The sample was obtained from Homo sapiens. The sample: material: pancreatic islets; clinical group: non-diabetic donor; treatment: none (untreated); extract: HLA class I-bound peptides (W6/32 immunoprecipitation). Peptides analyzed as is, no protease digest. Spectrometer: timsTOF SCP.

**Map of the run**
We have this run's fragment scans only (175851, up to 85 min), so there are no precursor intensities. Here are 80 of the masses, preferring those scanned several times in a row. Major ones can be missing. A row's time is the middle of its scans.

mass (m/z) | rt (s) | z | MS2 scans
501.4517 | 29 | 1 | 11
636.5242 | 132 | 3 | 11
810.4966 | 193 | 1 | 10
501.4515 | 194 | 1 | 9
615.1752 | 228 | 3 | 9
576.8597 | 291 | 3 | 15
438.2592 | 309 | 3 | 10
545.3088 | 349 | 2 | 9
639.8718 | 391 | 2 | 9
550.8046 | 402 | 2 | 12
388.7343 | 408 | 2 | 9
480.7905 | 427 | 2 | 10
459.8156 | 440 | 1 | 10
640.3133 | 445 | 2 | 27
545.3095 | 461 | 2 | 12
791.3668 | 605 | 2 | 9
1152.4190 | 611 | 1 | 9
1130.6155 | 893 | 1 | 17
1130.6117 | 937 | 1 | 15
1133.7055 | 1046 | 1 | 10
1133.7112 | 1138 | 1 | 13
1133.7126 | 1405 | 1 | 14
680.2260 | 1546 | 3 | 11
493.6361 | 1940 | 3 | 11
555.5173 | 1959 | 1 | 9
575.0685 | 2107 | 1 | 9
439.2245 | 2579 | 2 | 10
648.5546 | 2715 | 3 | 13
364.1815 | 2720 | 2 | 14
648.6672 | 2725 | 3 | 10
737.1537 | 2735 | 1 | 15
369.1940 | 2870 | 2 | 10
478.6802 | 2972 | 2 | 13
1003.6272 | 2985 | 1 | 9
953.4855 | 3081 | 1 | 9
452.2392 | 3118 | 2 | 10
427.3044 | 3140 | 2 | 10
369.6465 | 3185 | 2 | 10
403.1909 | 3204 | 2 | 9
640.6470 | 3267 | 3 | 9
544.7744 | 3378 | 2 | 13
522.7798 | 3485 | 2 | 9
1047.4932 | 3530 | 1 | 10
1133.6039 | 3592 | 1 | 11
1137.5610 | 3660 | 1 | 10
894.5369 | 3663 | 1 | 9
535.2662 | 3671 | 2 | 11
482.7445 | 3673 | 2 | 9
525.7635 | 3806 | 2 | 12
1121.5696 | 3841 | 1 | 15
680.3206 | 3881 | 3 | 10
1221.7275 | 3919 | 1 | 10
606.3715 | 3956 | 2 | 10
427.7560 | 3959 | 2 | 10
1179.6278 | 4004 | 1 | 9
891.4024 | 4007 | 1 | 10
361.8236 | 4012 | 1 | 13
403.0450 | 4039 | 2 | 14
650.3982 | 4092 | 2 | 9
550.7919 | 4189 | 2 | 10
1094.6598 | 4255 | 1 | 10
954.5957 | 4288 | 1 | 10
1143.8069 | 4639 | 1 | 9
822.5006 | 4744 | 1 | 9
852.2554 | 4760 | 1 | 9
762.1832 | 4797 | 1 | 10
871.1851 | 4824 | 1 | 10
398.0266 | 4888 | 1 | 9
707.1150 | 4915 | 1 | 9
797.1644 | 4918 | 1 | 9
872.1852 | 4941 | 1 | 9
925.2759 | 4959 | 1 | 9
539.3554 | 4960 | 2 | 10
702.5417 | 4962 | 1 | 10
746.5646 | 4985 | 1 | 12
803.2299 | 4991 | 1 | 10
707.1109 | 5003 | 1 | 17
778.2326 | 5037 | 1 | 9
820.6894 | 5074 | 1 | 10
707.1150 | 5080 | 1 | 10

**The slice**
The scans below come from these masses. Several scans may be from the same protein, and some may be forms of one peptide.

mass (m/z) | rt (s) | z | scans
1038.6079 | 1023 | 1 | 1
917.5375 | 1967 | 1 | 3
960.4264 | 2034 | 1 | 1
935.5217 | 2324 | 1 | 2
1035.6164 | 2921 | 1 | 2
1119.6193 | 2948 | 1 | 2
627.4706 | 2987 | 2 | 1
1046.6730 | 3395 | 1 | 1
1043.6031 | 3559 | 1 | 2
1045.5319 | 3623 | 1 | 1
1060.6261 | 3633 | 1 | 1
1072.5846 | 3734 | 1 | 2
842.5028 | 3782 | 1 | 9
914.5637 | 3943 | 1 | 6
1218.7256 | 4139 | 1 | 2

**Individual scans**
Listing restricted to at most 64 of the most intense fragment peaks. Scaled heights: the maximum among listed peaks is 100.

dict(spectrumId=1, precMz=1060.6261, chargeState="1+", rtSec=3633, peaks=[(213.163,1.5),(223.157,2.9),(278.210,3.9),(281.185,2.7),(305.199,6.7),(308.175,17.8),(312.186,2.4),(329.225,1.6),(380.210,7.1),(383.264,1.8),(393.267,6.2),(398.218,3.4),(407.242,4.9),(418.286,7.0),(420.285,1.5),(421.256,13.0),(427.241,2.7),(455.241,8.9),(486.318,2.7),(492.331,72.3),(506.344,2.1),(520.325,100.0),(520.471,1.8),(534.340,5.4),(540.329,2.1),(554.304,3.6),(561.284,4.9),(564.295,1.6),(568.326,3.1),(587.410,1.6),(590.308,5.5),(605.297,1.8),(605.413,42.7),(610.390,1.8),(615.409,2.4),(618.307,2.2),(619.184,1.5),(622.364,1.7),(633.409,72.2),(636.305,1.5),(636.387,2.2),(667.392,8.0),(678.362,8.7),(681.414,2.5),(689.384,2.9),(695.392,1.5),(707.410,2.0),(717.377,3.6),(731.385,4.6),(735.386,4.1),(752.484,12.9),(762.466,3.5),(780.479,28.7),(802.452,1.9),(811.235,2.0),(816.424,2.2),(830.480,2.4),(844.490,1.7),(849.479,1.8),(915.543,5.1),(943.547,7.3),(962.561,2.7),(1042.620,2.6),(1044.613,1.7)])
Peak labels: b2 at 213.163, internal-LGH at 308.175, b4 at 383.264, internal-HIF at 398.218, internal-LLGH at 421.256, internal-GHIF at 455.241, a5 at 492.331, b5 at 520.325, internal-HIFY at 561.284, a6 at 605.413, b6 at 633.409, y5 at 678.362, y6 at 735.386, a7 at 752.484, b7-H2O at 762.466, b7 at 780.479, a8 at 915.543, b8 at 943.547, parent-H2O at 1042.620
Candidate peptides:
* VLLGHIFYV (prob. 0.99)
Source protein: MAU2 chromatid cohesion factor homolog (MAU2, Q9Y6X3)

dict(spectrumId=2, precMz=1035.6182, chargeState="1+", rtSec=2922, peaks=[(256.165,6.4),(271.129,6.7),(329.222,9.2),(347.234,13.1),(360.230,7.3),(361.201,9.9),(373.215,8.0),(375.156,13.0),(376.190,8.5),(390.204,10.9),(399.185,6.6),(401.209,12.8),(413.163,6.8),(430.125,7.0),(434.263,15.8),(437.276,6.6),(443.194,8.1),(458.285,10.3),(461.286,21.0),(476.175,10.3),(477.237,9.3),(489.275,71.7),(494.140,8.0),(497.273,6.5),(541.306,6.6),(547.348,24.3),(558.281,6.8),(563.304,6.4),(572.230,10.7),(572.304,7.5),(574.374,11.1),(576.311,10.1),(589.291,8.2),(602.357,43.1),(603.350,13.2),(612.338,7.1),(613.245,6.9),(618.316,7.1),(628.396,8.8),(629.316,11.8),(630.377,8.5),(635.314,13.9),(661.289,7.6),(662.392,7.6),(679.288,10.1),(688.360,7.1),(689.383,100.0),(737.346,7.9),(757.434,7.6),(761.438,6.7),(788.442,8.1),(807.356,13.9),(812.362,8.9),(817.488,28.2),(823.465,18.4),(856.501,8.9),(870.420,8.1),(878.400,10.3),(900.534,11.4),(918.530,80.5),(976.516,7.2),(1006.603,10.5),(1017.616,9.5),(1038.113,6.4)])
Peak labels: y3-H2O at 329.222, y3 at 347.234, b3 at 360.230, internal-LFE at 390.204, y4 at 434.263, internal-FELS at 477.237, b4 at 489.275, y5 at 547.348, b5 at 602.357, b5 isotope at 603.350, b6 at 689.383, b7 at 817.488, y7 at 823.465, b8-H2O at 900.534, b8 at 918.530, parent-H2O at 1017.616
Candidate peptides:
* VLFELSKTV (prob. 0.99)
Source protein: Phospholipid-transporting ATPase IH (ATP11A, P98196)

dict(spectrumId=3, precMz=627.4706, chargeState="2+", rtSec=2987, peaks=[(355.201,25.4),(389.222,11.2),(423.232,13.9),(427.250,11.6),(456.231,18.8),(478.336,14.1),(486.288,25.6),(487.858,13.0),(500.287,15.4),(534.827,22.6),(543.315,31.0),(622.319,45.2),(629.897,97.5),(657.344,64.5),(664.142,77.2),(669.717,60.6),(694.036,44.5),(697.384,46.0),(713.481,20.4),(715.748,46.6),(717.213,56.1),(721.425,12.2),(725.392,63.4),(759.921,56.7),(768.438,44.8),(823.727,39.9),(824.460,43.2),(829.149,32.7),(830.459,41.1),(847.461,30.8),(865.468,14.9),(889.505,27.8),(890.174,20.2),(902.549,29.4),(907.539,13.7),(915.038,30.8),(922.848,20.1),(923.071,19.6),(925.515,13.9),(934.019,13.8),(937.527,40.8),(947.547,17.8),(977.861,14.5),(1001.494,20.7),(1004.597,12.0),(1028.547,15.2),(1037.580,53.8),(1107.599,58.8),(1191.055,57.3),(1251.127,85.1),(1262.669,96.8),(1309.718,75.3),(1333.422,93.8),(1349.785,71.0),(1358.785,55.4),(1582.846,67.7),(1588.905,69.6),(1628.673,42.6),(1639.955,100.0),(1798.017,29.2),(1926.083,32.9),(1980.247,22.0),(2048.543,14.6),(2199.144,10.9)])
Peak labels: no assignments
Candidate peptides: no confident match

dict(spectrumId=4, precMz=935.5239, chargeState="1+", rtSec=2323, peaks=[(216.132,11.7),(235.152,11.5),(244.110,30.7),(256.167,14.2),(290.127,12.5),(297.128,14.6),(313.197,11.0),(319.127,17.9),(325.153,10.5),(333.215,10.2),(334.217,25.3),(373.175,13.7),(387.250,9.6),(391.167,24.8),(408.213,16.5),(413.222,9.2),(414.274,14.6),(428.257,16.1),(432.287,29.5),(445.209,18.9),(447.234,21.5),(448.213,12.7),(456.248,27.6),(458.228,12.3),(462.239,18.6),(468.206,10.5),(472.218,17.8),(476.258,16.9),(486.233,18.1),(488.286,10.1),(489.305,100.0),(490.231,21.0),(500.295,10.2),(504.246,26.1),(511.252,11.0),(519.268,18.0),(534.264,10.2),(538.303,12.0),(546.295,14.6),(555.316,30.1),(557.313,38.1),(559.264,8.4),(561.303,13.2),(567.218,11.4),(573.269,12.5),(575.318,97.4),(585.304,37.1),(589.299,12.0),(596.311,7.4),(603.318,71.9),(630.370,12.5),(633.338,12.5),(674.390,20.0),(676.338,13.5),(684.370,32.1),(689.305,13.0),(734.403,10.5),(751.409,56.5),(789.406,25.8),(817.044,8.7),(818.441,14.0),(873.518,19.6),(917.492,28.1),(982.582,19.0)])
Peak labels: y2-H2O at 216.132, internal-GVV at 256.167, y3 at 333.215, y4-H2O at 414.274, y4 at 432.287, b4 at 447.234, a5 at 476.258, b5-H2O at 486.233, y5 at 489.305, b5 at 504.246, a6 at 575.318, b6-H2O at 585.304, b6 at 603.318, b7-H2O at 684.370, y7 at 751.409, b8 at 789.406, parent-H2O at 917.492
Candidate peptides:
* ALFDGVVSK (prob. 0.99)
Source protein: Translation factor GUF1, mitochondrial (GUF1, Q8N442)

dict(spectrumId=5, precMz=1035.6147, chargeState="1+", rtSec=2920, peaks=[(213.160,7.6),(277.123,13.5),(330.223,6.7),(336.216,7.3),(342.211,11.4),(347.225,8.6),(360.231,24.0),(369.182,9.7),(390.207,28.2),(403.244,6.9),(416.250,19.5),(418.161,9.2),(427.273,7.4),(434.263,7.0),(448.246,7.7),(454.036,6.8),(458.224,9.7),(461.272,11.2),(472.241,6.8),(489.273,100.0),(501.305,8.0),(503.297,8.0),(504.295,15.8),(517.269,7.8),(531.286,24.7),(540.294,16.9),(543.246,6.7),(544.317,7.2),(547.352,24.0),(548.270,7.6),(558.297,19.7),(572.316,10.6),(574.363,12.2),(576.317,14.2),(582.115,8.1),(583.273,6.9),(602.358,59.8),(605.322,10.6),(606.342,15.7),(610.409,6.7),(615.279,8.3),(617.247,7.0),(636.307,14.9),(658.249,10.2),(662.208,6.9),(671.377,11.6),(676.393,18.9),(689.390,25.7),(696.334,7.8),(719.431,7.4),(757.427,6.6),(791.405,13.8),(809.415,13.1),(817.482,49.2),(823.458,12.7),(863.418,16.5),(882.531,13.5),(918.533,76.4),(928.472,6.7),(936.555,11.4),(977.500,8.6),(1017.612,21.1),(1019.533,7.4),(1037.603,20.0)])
The same precursor as scan 2 and at about the same time. Recurring here: scan 2's b5, b6, b7, b8, y3, y4, y5 and y7.
Peak labels: b2 at 213.160, internal-FE at 277.123, y3 at 347.225, b3 at 360.231, internal-LFE at 390.207, y4-H2O at 416.250, y4 at 434.263, a4 at 461.272, b4 at 489.273, y5 at 547.352, a5 at 574.363, b5 at 602.358, b6-H2O at 671.377, y6 at 676.393, b6 at 689.390, b7 at 817.482, y7 at 823.458, b8 at 918.533, y8 at 936.555, parent-H2O at 1017.612
Candidate peptides:
* VLFELSKTV (prob. 0.99)
Source protein: Phospholipid-transporting ATPase IH (ATP11A, P98196)

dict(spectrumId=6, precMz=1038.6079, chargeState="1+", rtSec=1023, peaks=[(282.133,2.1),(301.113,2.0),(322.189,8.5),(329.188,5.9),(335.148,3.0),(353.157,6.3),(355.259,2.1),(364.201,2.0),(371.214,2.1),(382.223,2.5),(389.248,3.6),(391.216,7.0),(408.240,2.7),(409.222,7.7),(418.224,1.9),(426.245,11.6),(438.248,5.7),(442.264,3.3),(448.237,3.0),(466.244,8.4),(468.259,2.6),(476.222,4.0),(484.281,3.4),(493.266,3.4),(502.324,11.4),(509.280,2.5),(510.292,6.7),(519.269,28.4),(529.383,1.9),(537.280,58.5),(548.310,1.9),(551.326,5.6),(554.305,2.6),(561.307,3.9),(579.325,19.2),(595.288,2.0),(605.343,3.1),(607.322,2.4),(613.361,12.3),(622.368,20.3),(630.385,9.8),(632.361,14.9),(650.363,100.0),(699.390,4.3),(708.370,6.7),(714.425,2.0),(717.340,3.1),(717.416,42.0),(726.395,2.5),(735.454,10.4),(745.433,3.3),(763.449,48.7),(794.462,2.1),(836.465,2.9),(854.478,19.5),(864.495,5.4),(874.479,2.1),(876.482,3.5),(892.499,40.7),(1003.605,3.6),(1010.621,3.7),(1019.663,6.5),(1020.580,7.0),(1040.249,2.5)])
Peak labels: b3 at 322.189, internal-SQL at 329.188, internal-HSQ-H2O at 335.148, internal-HSQ at 353.157, b4-H2O at 391.216, b4 at 409.222, internal-SQLL at 442.264, internal-IHSQ at 466.244, internal-QLLE at 484.281, y4 at 502.324, a5 at 509.280, b5-H2O at 519.269, b5 at 537.280, y5-NH3 at 613.361, a6 at 622.368, y5 at 630.385, b6-H2O at 632.361, b6 at 650.363, y6 at 717.416, a7 at 735.454, b7-H2O at 745.433, b7 at 763.449, y7-H2O at 836.465, y7 at 854.478, a8 at 864.495, b8-H2O at 874.479, b8 at 892.499, parent-H2O at 1020.580
Candidate peptides:
* AIHSQLLEK (prob. 0.99)
Source protein: Prefoldin subunit 1 (PFDN1, O60925)

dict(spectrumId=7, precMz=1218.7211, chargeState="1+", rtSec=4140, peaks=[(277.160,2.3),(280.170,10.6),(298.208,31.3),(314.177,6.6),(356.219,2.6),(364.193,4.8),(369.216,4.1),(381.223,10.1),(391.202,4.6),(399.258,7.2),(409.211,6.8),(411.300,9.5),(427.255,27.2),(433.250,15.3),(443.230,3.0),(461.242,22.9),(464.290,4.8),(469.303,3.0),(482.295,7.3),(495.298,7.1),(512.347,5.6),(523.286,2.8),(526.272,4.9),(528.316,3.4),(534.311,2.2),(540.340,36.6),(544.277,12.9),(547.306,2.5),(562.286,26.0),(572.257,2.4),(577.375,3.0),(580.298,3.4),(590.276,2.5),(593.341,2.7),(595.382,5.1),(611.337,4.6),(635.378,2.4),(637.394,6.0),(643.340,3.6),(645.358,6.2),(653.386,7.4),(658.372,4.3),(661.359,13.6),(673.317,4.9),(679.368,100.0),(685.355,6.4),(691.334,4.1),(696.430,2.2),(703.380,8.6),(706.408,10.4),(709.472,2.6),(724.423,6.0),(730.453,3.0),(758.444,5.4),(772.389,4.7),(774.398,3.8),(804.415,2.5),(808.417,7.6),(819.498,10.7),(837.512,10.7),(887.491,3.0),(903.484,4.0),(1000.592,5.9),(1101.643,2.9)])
Peak labels: internal-LY at 277.160, b3 at 298.208, internal-ILE at 356.219, y3-H2O at 364.193, b4 at 411.300, internal-PSLY at 461.242, internal-LILE at 469.303, y4 at 495.298, a5 at 512.347, b5 at 540.340, internal-PSLYT at 562.286, b6 at 637.394, y6-H2O at 661.359, y6 at 679.368, a7 at 696.430, b7-H2O at 706.408, b7 at 724.423, y7 at 808.417, b8-H2O at 819.498, b8 at 837.512, y8-H2O at 903.484, b9 at 1000.592, b10 at 1101.643
Candidate peptides:
* ALILEPSLYTV (prob. 0.99)
Source protein: Coatomer subunit zeta-1 (COPZ1, P61923)

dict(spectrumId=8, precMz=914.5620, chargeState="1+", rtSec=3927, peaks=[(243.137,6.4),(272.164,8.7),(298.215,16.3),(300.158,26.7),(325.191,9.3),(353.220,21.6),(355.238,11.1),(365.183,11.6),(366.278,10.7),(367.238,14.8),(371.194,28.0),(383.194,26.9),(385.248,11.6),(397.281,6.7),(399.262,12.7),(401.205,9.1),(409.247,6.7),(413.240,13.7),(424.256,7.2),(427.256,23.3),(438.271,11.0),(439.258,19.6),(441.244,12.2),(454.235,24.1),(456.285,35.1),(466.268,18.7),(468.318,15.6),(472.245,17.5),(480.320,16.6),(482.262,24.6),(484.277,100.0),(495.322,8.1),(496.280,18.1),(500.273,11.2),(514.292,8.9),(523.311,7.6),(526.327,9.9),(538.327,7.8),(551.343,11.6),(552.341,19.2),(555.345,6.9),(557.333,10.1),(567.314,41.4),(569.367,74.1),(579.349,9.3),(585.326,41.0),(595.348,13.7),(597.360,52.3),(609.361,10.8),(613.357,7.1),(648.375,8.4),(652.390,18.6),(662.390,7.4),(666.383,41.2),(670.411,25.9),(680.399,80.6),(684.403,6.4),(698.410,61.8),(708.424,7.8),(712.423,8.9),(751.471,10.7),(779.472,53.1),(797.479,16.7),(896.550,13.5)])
Peak labels: internal-GLT at 272.164, b3 at 298.215, internal-LEG at 300.158, a4 at 399.262, internal-EGLT at 401.205, b4-H2O at 409.247, internal-LLEG at 413.240, b4 at 427.256, a5 at 456.285, b5-H2O at 466.268, b5 at 484.277, a6 at 569.367, b6-H2O at 579.349, b6 at 597.360, a7 at 670.411, b7-H2O at 680.399, b7 at 698.410, y7-H2O at 712.423, b8-H2O at 779.472, b8 at 797.479, parent-H2O at 896.550
Candidate peptides:
* ALLEGLTVV (prob. 0.99)
Source protein: Coatomer subunit zeta-1 (COPZ1, P61923)

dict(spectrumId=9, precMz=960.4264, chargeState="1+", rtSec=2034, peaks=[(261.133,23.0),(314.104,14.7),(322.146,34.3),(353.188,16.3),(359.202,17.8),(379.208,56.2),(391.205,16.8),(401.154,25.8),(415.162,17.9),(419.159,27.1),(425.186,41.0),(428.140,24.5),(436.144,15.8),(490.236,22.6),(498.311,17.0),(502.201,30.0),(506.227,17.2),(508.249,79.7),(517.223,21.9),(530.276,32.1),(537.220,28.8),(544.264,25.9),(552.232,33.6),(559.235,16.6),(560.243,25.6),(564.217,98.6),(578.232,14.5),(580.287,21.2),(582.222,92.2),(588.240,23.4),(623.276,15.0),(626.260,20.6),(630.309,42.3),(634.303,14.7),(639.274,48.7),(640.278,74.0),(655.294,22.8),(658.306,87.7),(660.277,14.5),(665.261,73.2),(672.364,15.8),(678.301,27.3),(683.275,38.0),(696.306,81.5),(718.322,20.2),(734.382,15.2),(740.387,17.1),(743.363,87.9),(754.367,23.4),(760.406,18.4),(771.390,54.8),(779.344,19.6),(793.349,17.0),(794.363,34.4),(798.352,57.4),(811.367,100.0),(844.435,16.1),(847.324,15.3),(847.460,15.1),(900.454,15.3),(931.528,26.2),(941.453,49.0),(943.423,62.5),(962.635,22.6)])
Peak labels: b3 at 322.146, y3 at 379.208, internal-TGME at 419.159, y4-H2O at 490.236, y4 at 508.249, b5-H2O at 564.217, b5 at 582.222, y5 at 639.274, b6-H2O at 665.261, y6-H2O at 678.301, b6 at 683.275, y6 at 696.306, y7-H2O at 779.344, b7-H2O at 793.349, b7-NH3 at 794.363, b7 at 811.367, parent-NH3 at 943.423
Candidate peptides:
* YTGMETKM (prob. 0.99)
Source protein: Phospholipid-transporting ATPase IH (ATP11A, P98196) (or a close relative)

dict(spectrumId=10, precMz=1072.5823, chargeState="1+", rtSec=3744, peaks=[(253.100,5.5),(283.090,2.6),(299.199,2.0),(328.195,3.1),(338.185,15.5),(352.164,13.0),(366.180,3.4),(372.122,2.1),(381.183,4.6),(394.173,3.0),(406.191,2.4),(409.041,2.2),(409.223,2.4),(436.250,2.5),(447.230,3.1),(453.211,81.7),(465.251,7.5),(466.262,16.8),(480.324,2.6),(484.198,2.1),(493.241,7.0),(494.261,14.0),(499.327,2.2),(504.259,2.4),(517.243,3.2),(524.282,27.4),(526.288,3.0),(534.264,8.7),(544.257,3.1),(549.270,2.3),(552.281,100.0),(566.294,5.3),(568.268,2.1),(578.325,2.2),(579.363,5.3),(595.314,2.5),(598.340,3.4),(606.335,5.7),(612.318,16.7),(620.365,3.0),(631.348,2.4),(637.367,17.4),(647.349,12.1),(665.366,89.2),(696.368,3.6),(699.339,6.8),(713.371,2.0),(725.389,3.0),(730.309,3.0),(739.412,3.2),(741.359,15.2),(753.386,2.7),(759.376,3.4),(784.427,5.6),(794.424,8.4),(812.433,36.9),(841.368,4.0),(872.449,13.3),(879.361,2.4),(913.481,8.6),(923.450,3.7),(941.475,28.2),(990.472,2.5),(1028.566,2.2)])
Peak labels: b3 at 338.185, internal-HDV at 352.164, internal-LHD at 366.180, b4 at 453.211, internal-LHDV at 465.251, a5 at 524.282, b5-H2O at 534.264, b5 at 552.281, y5 at 620.365, a6 at 637.367, b6-H2O at 647.349, b6 at 665.366, a7 at 784.427, b7-H2O at 794.424, b7 at 812.433, y7 at 872.449, a8 at 913.481, b8-H2O at 923.450, b8 at 941.475
Candidate peptides:
* SLHDVLFEL (prob. 0.99)
Source protein: Phospholipid-transporting ATPase IH (ATP11A, P98196)

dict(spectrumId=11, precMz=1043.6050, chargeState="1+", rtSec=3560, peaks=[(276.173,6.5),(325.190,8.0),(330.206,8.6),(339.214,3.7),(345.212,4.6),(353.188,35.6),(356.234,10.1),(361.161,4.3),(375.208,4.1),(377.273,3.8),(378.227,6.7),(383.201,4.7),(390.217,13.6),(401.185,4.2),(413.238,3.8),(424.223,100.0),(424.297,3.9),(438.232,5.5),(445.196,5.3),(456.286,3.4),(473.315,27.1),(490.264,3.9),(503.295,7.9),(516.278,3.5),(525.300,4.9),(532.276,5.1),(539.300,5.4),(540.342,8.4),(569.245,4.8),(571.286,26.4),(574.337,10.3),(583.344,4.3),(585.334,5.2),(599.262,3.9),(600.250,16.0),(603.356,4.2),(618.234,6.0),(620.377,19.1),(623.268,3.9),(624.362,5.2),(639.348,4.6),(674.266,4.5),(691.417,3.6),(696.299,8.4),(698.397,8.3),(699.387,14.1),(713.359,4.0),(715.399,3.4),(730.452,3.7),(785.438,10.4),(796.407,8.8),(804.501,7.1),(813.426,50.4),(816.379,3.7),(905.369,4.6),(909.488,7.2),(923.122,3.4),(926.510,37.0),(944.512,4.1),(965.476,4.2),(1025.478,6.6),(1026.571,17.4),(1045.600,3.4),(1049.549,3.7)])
Peak labels: internal-FK at 276.173, a3 at 325.190, y3 at 345.212, b3 at 353.188, internal-KNL at 356.234, internal-FKN at 390.217, b4 at 424.223, y4-NH3 at 456.286, y4 at 473.315, internal-FKNL at 503.295, b5 at 571.286, y5-NH3 at 603.356, y5 at 620.377, y6 at 691.417, b6 at 699.387, a7 at 785.438, b7-NH3 at 796.407, y7 at 804.501, b7 at 813.426, b8-NH3 at 909.488, b8 at 926.510, parent-NH3 at 1026.571
Candidate peptides:
* (pyro)-QQIAFKNLV (prob. 0.99)
Source protein: Transcription factor Dp-2 (TFDP2, Q14188) (or a close relative)

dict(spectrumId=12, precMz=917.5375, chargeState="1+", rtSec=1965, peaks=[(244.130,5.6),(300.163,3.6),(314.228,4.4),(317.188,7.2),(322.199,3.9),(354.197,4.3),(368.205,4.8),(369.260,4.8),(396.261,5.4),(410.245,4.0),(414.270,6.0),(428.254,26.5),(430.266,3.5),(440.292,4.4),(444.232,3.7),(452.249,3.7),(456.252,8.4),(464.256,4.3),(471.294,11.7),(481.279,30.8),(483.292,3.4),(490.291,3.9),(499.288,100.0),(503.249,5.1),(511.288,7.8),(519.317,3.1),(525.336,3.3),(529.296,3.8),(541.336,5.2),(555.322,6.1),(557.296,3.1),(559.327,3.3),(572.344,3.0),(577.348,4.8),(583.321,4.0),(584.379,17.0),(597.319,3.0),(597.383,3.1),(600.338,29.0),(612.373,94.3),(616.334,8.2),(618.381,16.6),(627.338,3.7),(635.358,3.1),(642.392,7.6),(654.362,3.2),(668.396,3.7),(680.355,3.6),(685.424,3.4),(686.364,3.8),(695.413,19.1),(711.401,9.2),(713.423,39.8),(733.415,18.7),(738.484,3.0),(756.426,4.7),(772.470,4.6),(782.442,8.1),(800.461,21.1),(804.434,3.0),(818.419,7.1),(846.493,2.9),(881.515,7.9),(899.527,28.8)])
Peak labels: internal-DK at 244.130, b3 at 300.163, b4-H2O at 410.245, internal-KALT at 414.270, b4 at 428.254, a5 at 471.294, b5-H2O at 481.279, y5 at 490.291, b5 at 499.288, a6 at 584.379, b6 at 612.373, y6 at 618.381, a7 at 685.424, b7-H2O at 695.413, b7 at 713.423, y7 at 733.415, a8 at 772.470, b8-H2O at 782.442, b8 at 800.461, y8 at 846.493, parent-H2O at 899.527
Candidate peptides:
* ALDKALTSV (prob. 0.99)
Source protein: Cullin-2 (CUL2, Q13617)

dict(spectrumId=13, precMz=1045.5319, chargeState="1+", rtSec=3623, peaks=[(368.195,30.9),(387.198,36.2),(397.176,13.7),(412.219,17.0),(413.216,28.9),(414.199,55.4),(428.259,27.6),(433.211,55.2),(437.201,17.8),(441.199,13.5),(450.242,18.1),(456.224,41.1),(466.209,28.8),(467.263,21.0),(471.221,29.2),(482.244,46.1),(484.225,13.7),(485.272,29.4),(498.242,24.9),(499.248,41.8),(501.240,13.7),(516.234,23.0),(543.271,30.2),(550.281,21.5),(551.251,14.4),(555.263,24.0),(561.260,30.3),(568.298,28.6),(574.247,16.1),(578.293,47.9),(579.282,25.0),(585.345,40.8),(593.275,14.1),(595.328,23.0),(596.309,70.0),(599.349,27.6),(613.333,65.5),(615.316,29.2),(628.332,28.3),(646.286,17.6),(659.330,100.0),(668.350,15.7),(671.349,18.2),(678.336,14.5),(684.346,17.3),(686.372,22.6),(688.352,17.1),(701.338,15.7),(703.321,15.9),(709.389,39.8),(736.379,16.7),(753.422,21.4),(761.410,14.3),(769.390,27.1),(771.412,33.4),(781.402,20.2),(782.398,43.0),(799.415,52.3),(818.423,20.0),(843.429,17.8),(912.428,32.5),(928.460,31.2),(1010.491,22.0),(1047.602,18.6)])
Peak labels: b4 at 413.216, y3 at 433.211, b5-H2O at 482.244, a6 at 585.345, b6-H2O at 595.328, b6-NH3 at 596.309, b6 at 613.333, y5-H2O at 615.316, a7 at 771.412, b7-H2O at 781.402, b7-NH3 at 782.398, b7 at 799.415, b8 at 928.460
Candidate peptides:
* NLGQSLWEV (prob. 0.99)
Source protein: Pannexin-1 (PANX1, Q96RD7)

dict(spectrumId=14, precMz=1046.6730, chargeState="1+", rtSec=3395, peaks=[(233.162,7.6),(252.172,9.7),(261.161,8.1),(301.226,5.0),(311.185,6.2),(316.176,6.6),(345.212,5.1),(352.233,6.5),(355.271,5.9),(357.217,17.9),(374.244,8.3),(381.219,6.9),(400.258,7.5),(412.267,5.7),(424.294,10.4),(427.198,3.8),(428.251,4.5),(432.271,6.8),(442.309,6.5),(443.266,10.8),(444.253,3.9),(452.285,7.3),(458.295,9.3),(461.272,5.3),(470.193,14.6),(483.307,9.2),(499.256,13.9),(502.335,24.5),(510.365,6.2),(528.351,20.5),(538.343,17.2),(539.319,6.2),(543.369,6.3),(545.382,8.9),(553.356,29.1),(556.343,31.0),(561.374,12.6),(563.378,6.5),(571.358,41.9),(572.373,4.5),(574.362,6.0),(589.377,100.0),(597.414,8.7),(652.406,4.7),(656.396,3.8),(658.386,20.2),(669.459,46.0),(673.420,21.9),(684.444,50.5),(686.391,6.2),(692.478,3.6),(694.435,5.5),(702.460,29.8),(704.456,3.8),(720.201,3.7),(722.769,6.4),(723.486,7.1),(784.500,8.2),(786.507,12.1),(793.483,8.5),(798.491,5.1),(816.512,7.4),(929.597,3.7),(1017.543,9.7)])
Peak labels: a2 at 233.162, b2 at 261.161, y3 at 345.212, internal-LIK at 355.271, b3 at 374.244, internal-SINL at 428.251, internal-LIKS at 442.309, internal-KSIN at 443.266, y4 at 458.295, b4 at 502.335, a5 at 561.374, b5-H2O at 571.358, b5 at 589.377, y6-NH3 at 656.396, y6 at 673.420, b6-H2O at 684.444, b6 at 702.460, y7 at 786.507, b7-H2O at 798.491, b7 at 816.512, b8 at 929.597
Candidate peptides:
* FLIKSINLV (prob. 0.99)
Source protein: Kelch repeat and BTB domain-containing protein 3 (KBTBD3, Q8NAB2)

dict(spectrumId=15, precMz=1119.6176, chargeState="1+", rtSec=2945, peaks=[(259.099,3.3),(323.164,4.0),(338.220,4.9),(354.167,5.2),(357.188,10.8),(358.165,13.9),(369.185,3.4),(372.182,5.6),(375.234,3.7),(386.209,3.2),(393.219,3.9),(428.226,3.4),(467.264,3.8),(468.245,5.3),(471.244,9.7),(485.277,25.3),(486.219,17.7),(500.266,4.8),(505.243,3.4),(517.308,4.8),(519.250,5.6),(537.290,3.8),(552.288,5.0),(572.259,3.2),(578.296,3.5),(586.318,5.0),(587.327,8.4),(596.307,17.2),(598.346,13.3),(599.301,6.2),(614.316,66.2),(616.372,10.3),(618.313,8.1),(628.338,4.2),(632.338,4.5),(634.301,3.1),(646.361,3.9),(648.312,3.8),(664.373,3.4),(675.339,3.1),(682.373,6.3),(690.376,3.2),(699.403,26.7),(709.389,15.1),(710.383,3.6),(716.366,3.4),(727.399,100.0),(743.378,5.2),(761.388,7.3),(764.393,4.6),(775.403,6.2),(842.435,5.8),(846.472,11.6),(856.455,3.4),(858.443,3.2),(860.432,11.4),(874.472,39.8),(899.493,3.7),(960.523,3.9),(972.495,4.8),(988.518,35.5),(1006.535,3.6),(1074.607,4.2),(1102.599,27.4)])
Peak labels: internal-EE at 259.099, internal-EEI-H2O at 354.167, internal-VEE at 358.165, internal-EEI at 372.182, y3 at 393.219, b4-H2O at 467.264, b4-NH3 at 468.245, internal-VEEI at 471.244, b4 at 485.277, internal-QVEE at 486.219, internal-EEIF at 519.250, a5 at 586.318, b5-H2O at 596.307, b5 at 614.316, y5-NH3 at 618.313, a6 at 699.403, b6-H2O at 709.389, b6-NH3 at 710.383, b6 at 727.399, y6 at 764.393, a7 at 846.472, b7-H2O at 856.455, b7 at 874.472, a8 at 960.523, b8 at 988.518, parent-NH3 at 1102.599
Candidate peptides:
* KQVEEIFNL (prob. 0.99)
Source protein: General transcription factor II-I (GTF2I, P78347)

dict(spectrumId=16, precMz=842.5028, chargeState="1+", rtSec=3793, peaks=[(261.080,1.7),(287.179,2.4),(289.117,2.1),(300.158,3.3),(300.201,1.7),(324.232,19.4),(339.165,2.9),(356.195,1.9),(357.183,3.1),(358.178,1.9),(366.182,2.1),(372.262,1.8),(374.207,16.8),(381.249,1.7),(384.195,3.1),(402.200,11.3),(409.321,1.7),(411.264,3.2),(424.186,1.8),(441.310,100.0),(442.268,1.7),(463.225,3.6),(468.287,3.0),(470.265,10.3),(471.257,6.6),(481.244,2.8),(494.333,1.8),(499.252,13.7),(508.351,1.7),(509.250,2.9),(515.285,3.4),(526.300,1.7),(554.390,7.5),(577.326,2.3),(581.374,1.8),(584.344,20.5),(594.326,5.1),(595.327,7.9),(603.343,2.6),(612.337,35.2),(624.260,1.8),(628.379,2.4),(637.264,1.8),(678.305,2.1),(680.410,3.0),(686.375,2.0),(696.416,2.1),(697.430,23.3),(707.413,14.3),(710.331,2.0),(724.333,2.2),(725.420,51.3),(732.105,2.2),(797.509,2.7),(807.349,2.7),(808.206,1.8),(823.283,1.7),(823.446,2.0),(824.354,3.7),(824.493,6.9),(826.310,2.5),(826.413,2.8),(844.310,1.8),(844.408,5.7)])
Peak labels: b4 at 289.117, internal-LPL at 324.232, a5 at 374.207, internal-GLPL at 381.249, b5 at 402.200, y4 at 441.310, a6 at 471.257, b6-H2O at 481.244, b6 at 499.252, y5 at 554.390, a7 at 584.344, b7-H2O at 594.326, b7 at 612.337, a8 at 697.430, b8-H2O at 707.413, b8 at 725.420, parent-H2O at 824.493
Candidate peptides:
* SGSGLPLLV (prob. 0.85)
* GKESPLLV (prob. 0.15)
Different peptides fit this precursor.
Source protein: Activin receptor type-1C (ACVR1C, Q8NER5) (or a close relative)

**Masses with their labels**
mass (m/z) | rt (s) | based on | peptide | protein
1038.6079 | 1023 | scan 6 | AIHSQLLEK | PFDN1
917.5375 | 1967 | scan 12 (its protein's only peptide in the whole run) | ALDKALTSV | CUL2 (rests on one peptide)
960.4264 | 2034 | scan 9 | YTGMETKM | ATP11A (or a close relative)
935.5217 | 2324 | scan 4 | ALFDGVVSK | GUF1
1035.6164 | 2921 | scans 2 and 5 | VLFELSKTV | ATP11A
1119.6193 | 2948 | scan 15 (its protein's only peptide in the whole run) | KQVEEIFNL | GTF2I (rests on one peptide)
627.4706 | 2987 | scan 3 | unknown | -
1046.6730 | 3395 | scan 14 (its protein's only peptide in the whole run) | FLIKSINLV | KBTBD3 (rests on one peptide)
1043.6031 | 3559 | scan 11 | (pyro)-QQIAFKNLV | TFDP2 (or a close relative)
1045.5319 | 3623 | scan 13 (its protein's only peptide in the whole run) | NLGQSLWEV | PANX1 (rests on one peptide)
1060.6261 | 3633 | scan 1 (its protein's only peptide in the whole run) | VLLGHIFYV | MAU2 (rests on one peptide)
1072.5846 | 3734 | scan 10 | SLHDVLFEL | ATP11A
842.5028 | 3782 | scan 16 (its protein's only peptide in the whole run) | SGSGLPLLV | ACVR1C (or a close relative) (rests on one peptide)
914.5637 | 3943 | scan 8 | ALLEGLTVV | COPZ1
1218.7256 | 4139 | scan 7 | ALILEPSLYTV | COPZ1

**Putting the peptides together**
- Scans 2, 5, 9 and 10: 3 peptides of Phospholipid-transporting ATPase IH (ATP11A, P98196). These scans cover residues 268-275 and 722-734 of its 1134 residues. 1 of the peptides could also come from a close relative.
- Scans 7 and 8: 2 peptides of Coatomer subunit zeta-1 (COPZ1, P61923). These scans cover residues 3-13 and 60-68 of its 177 residues.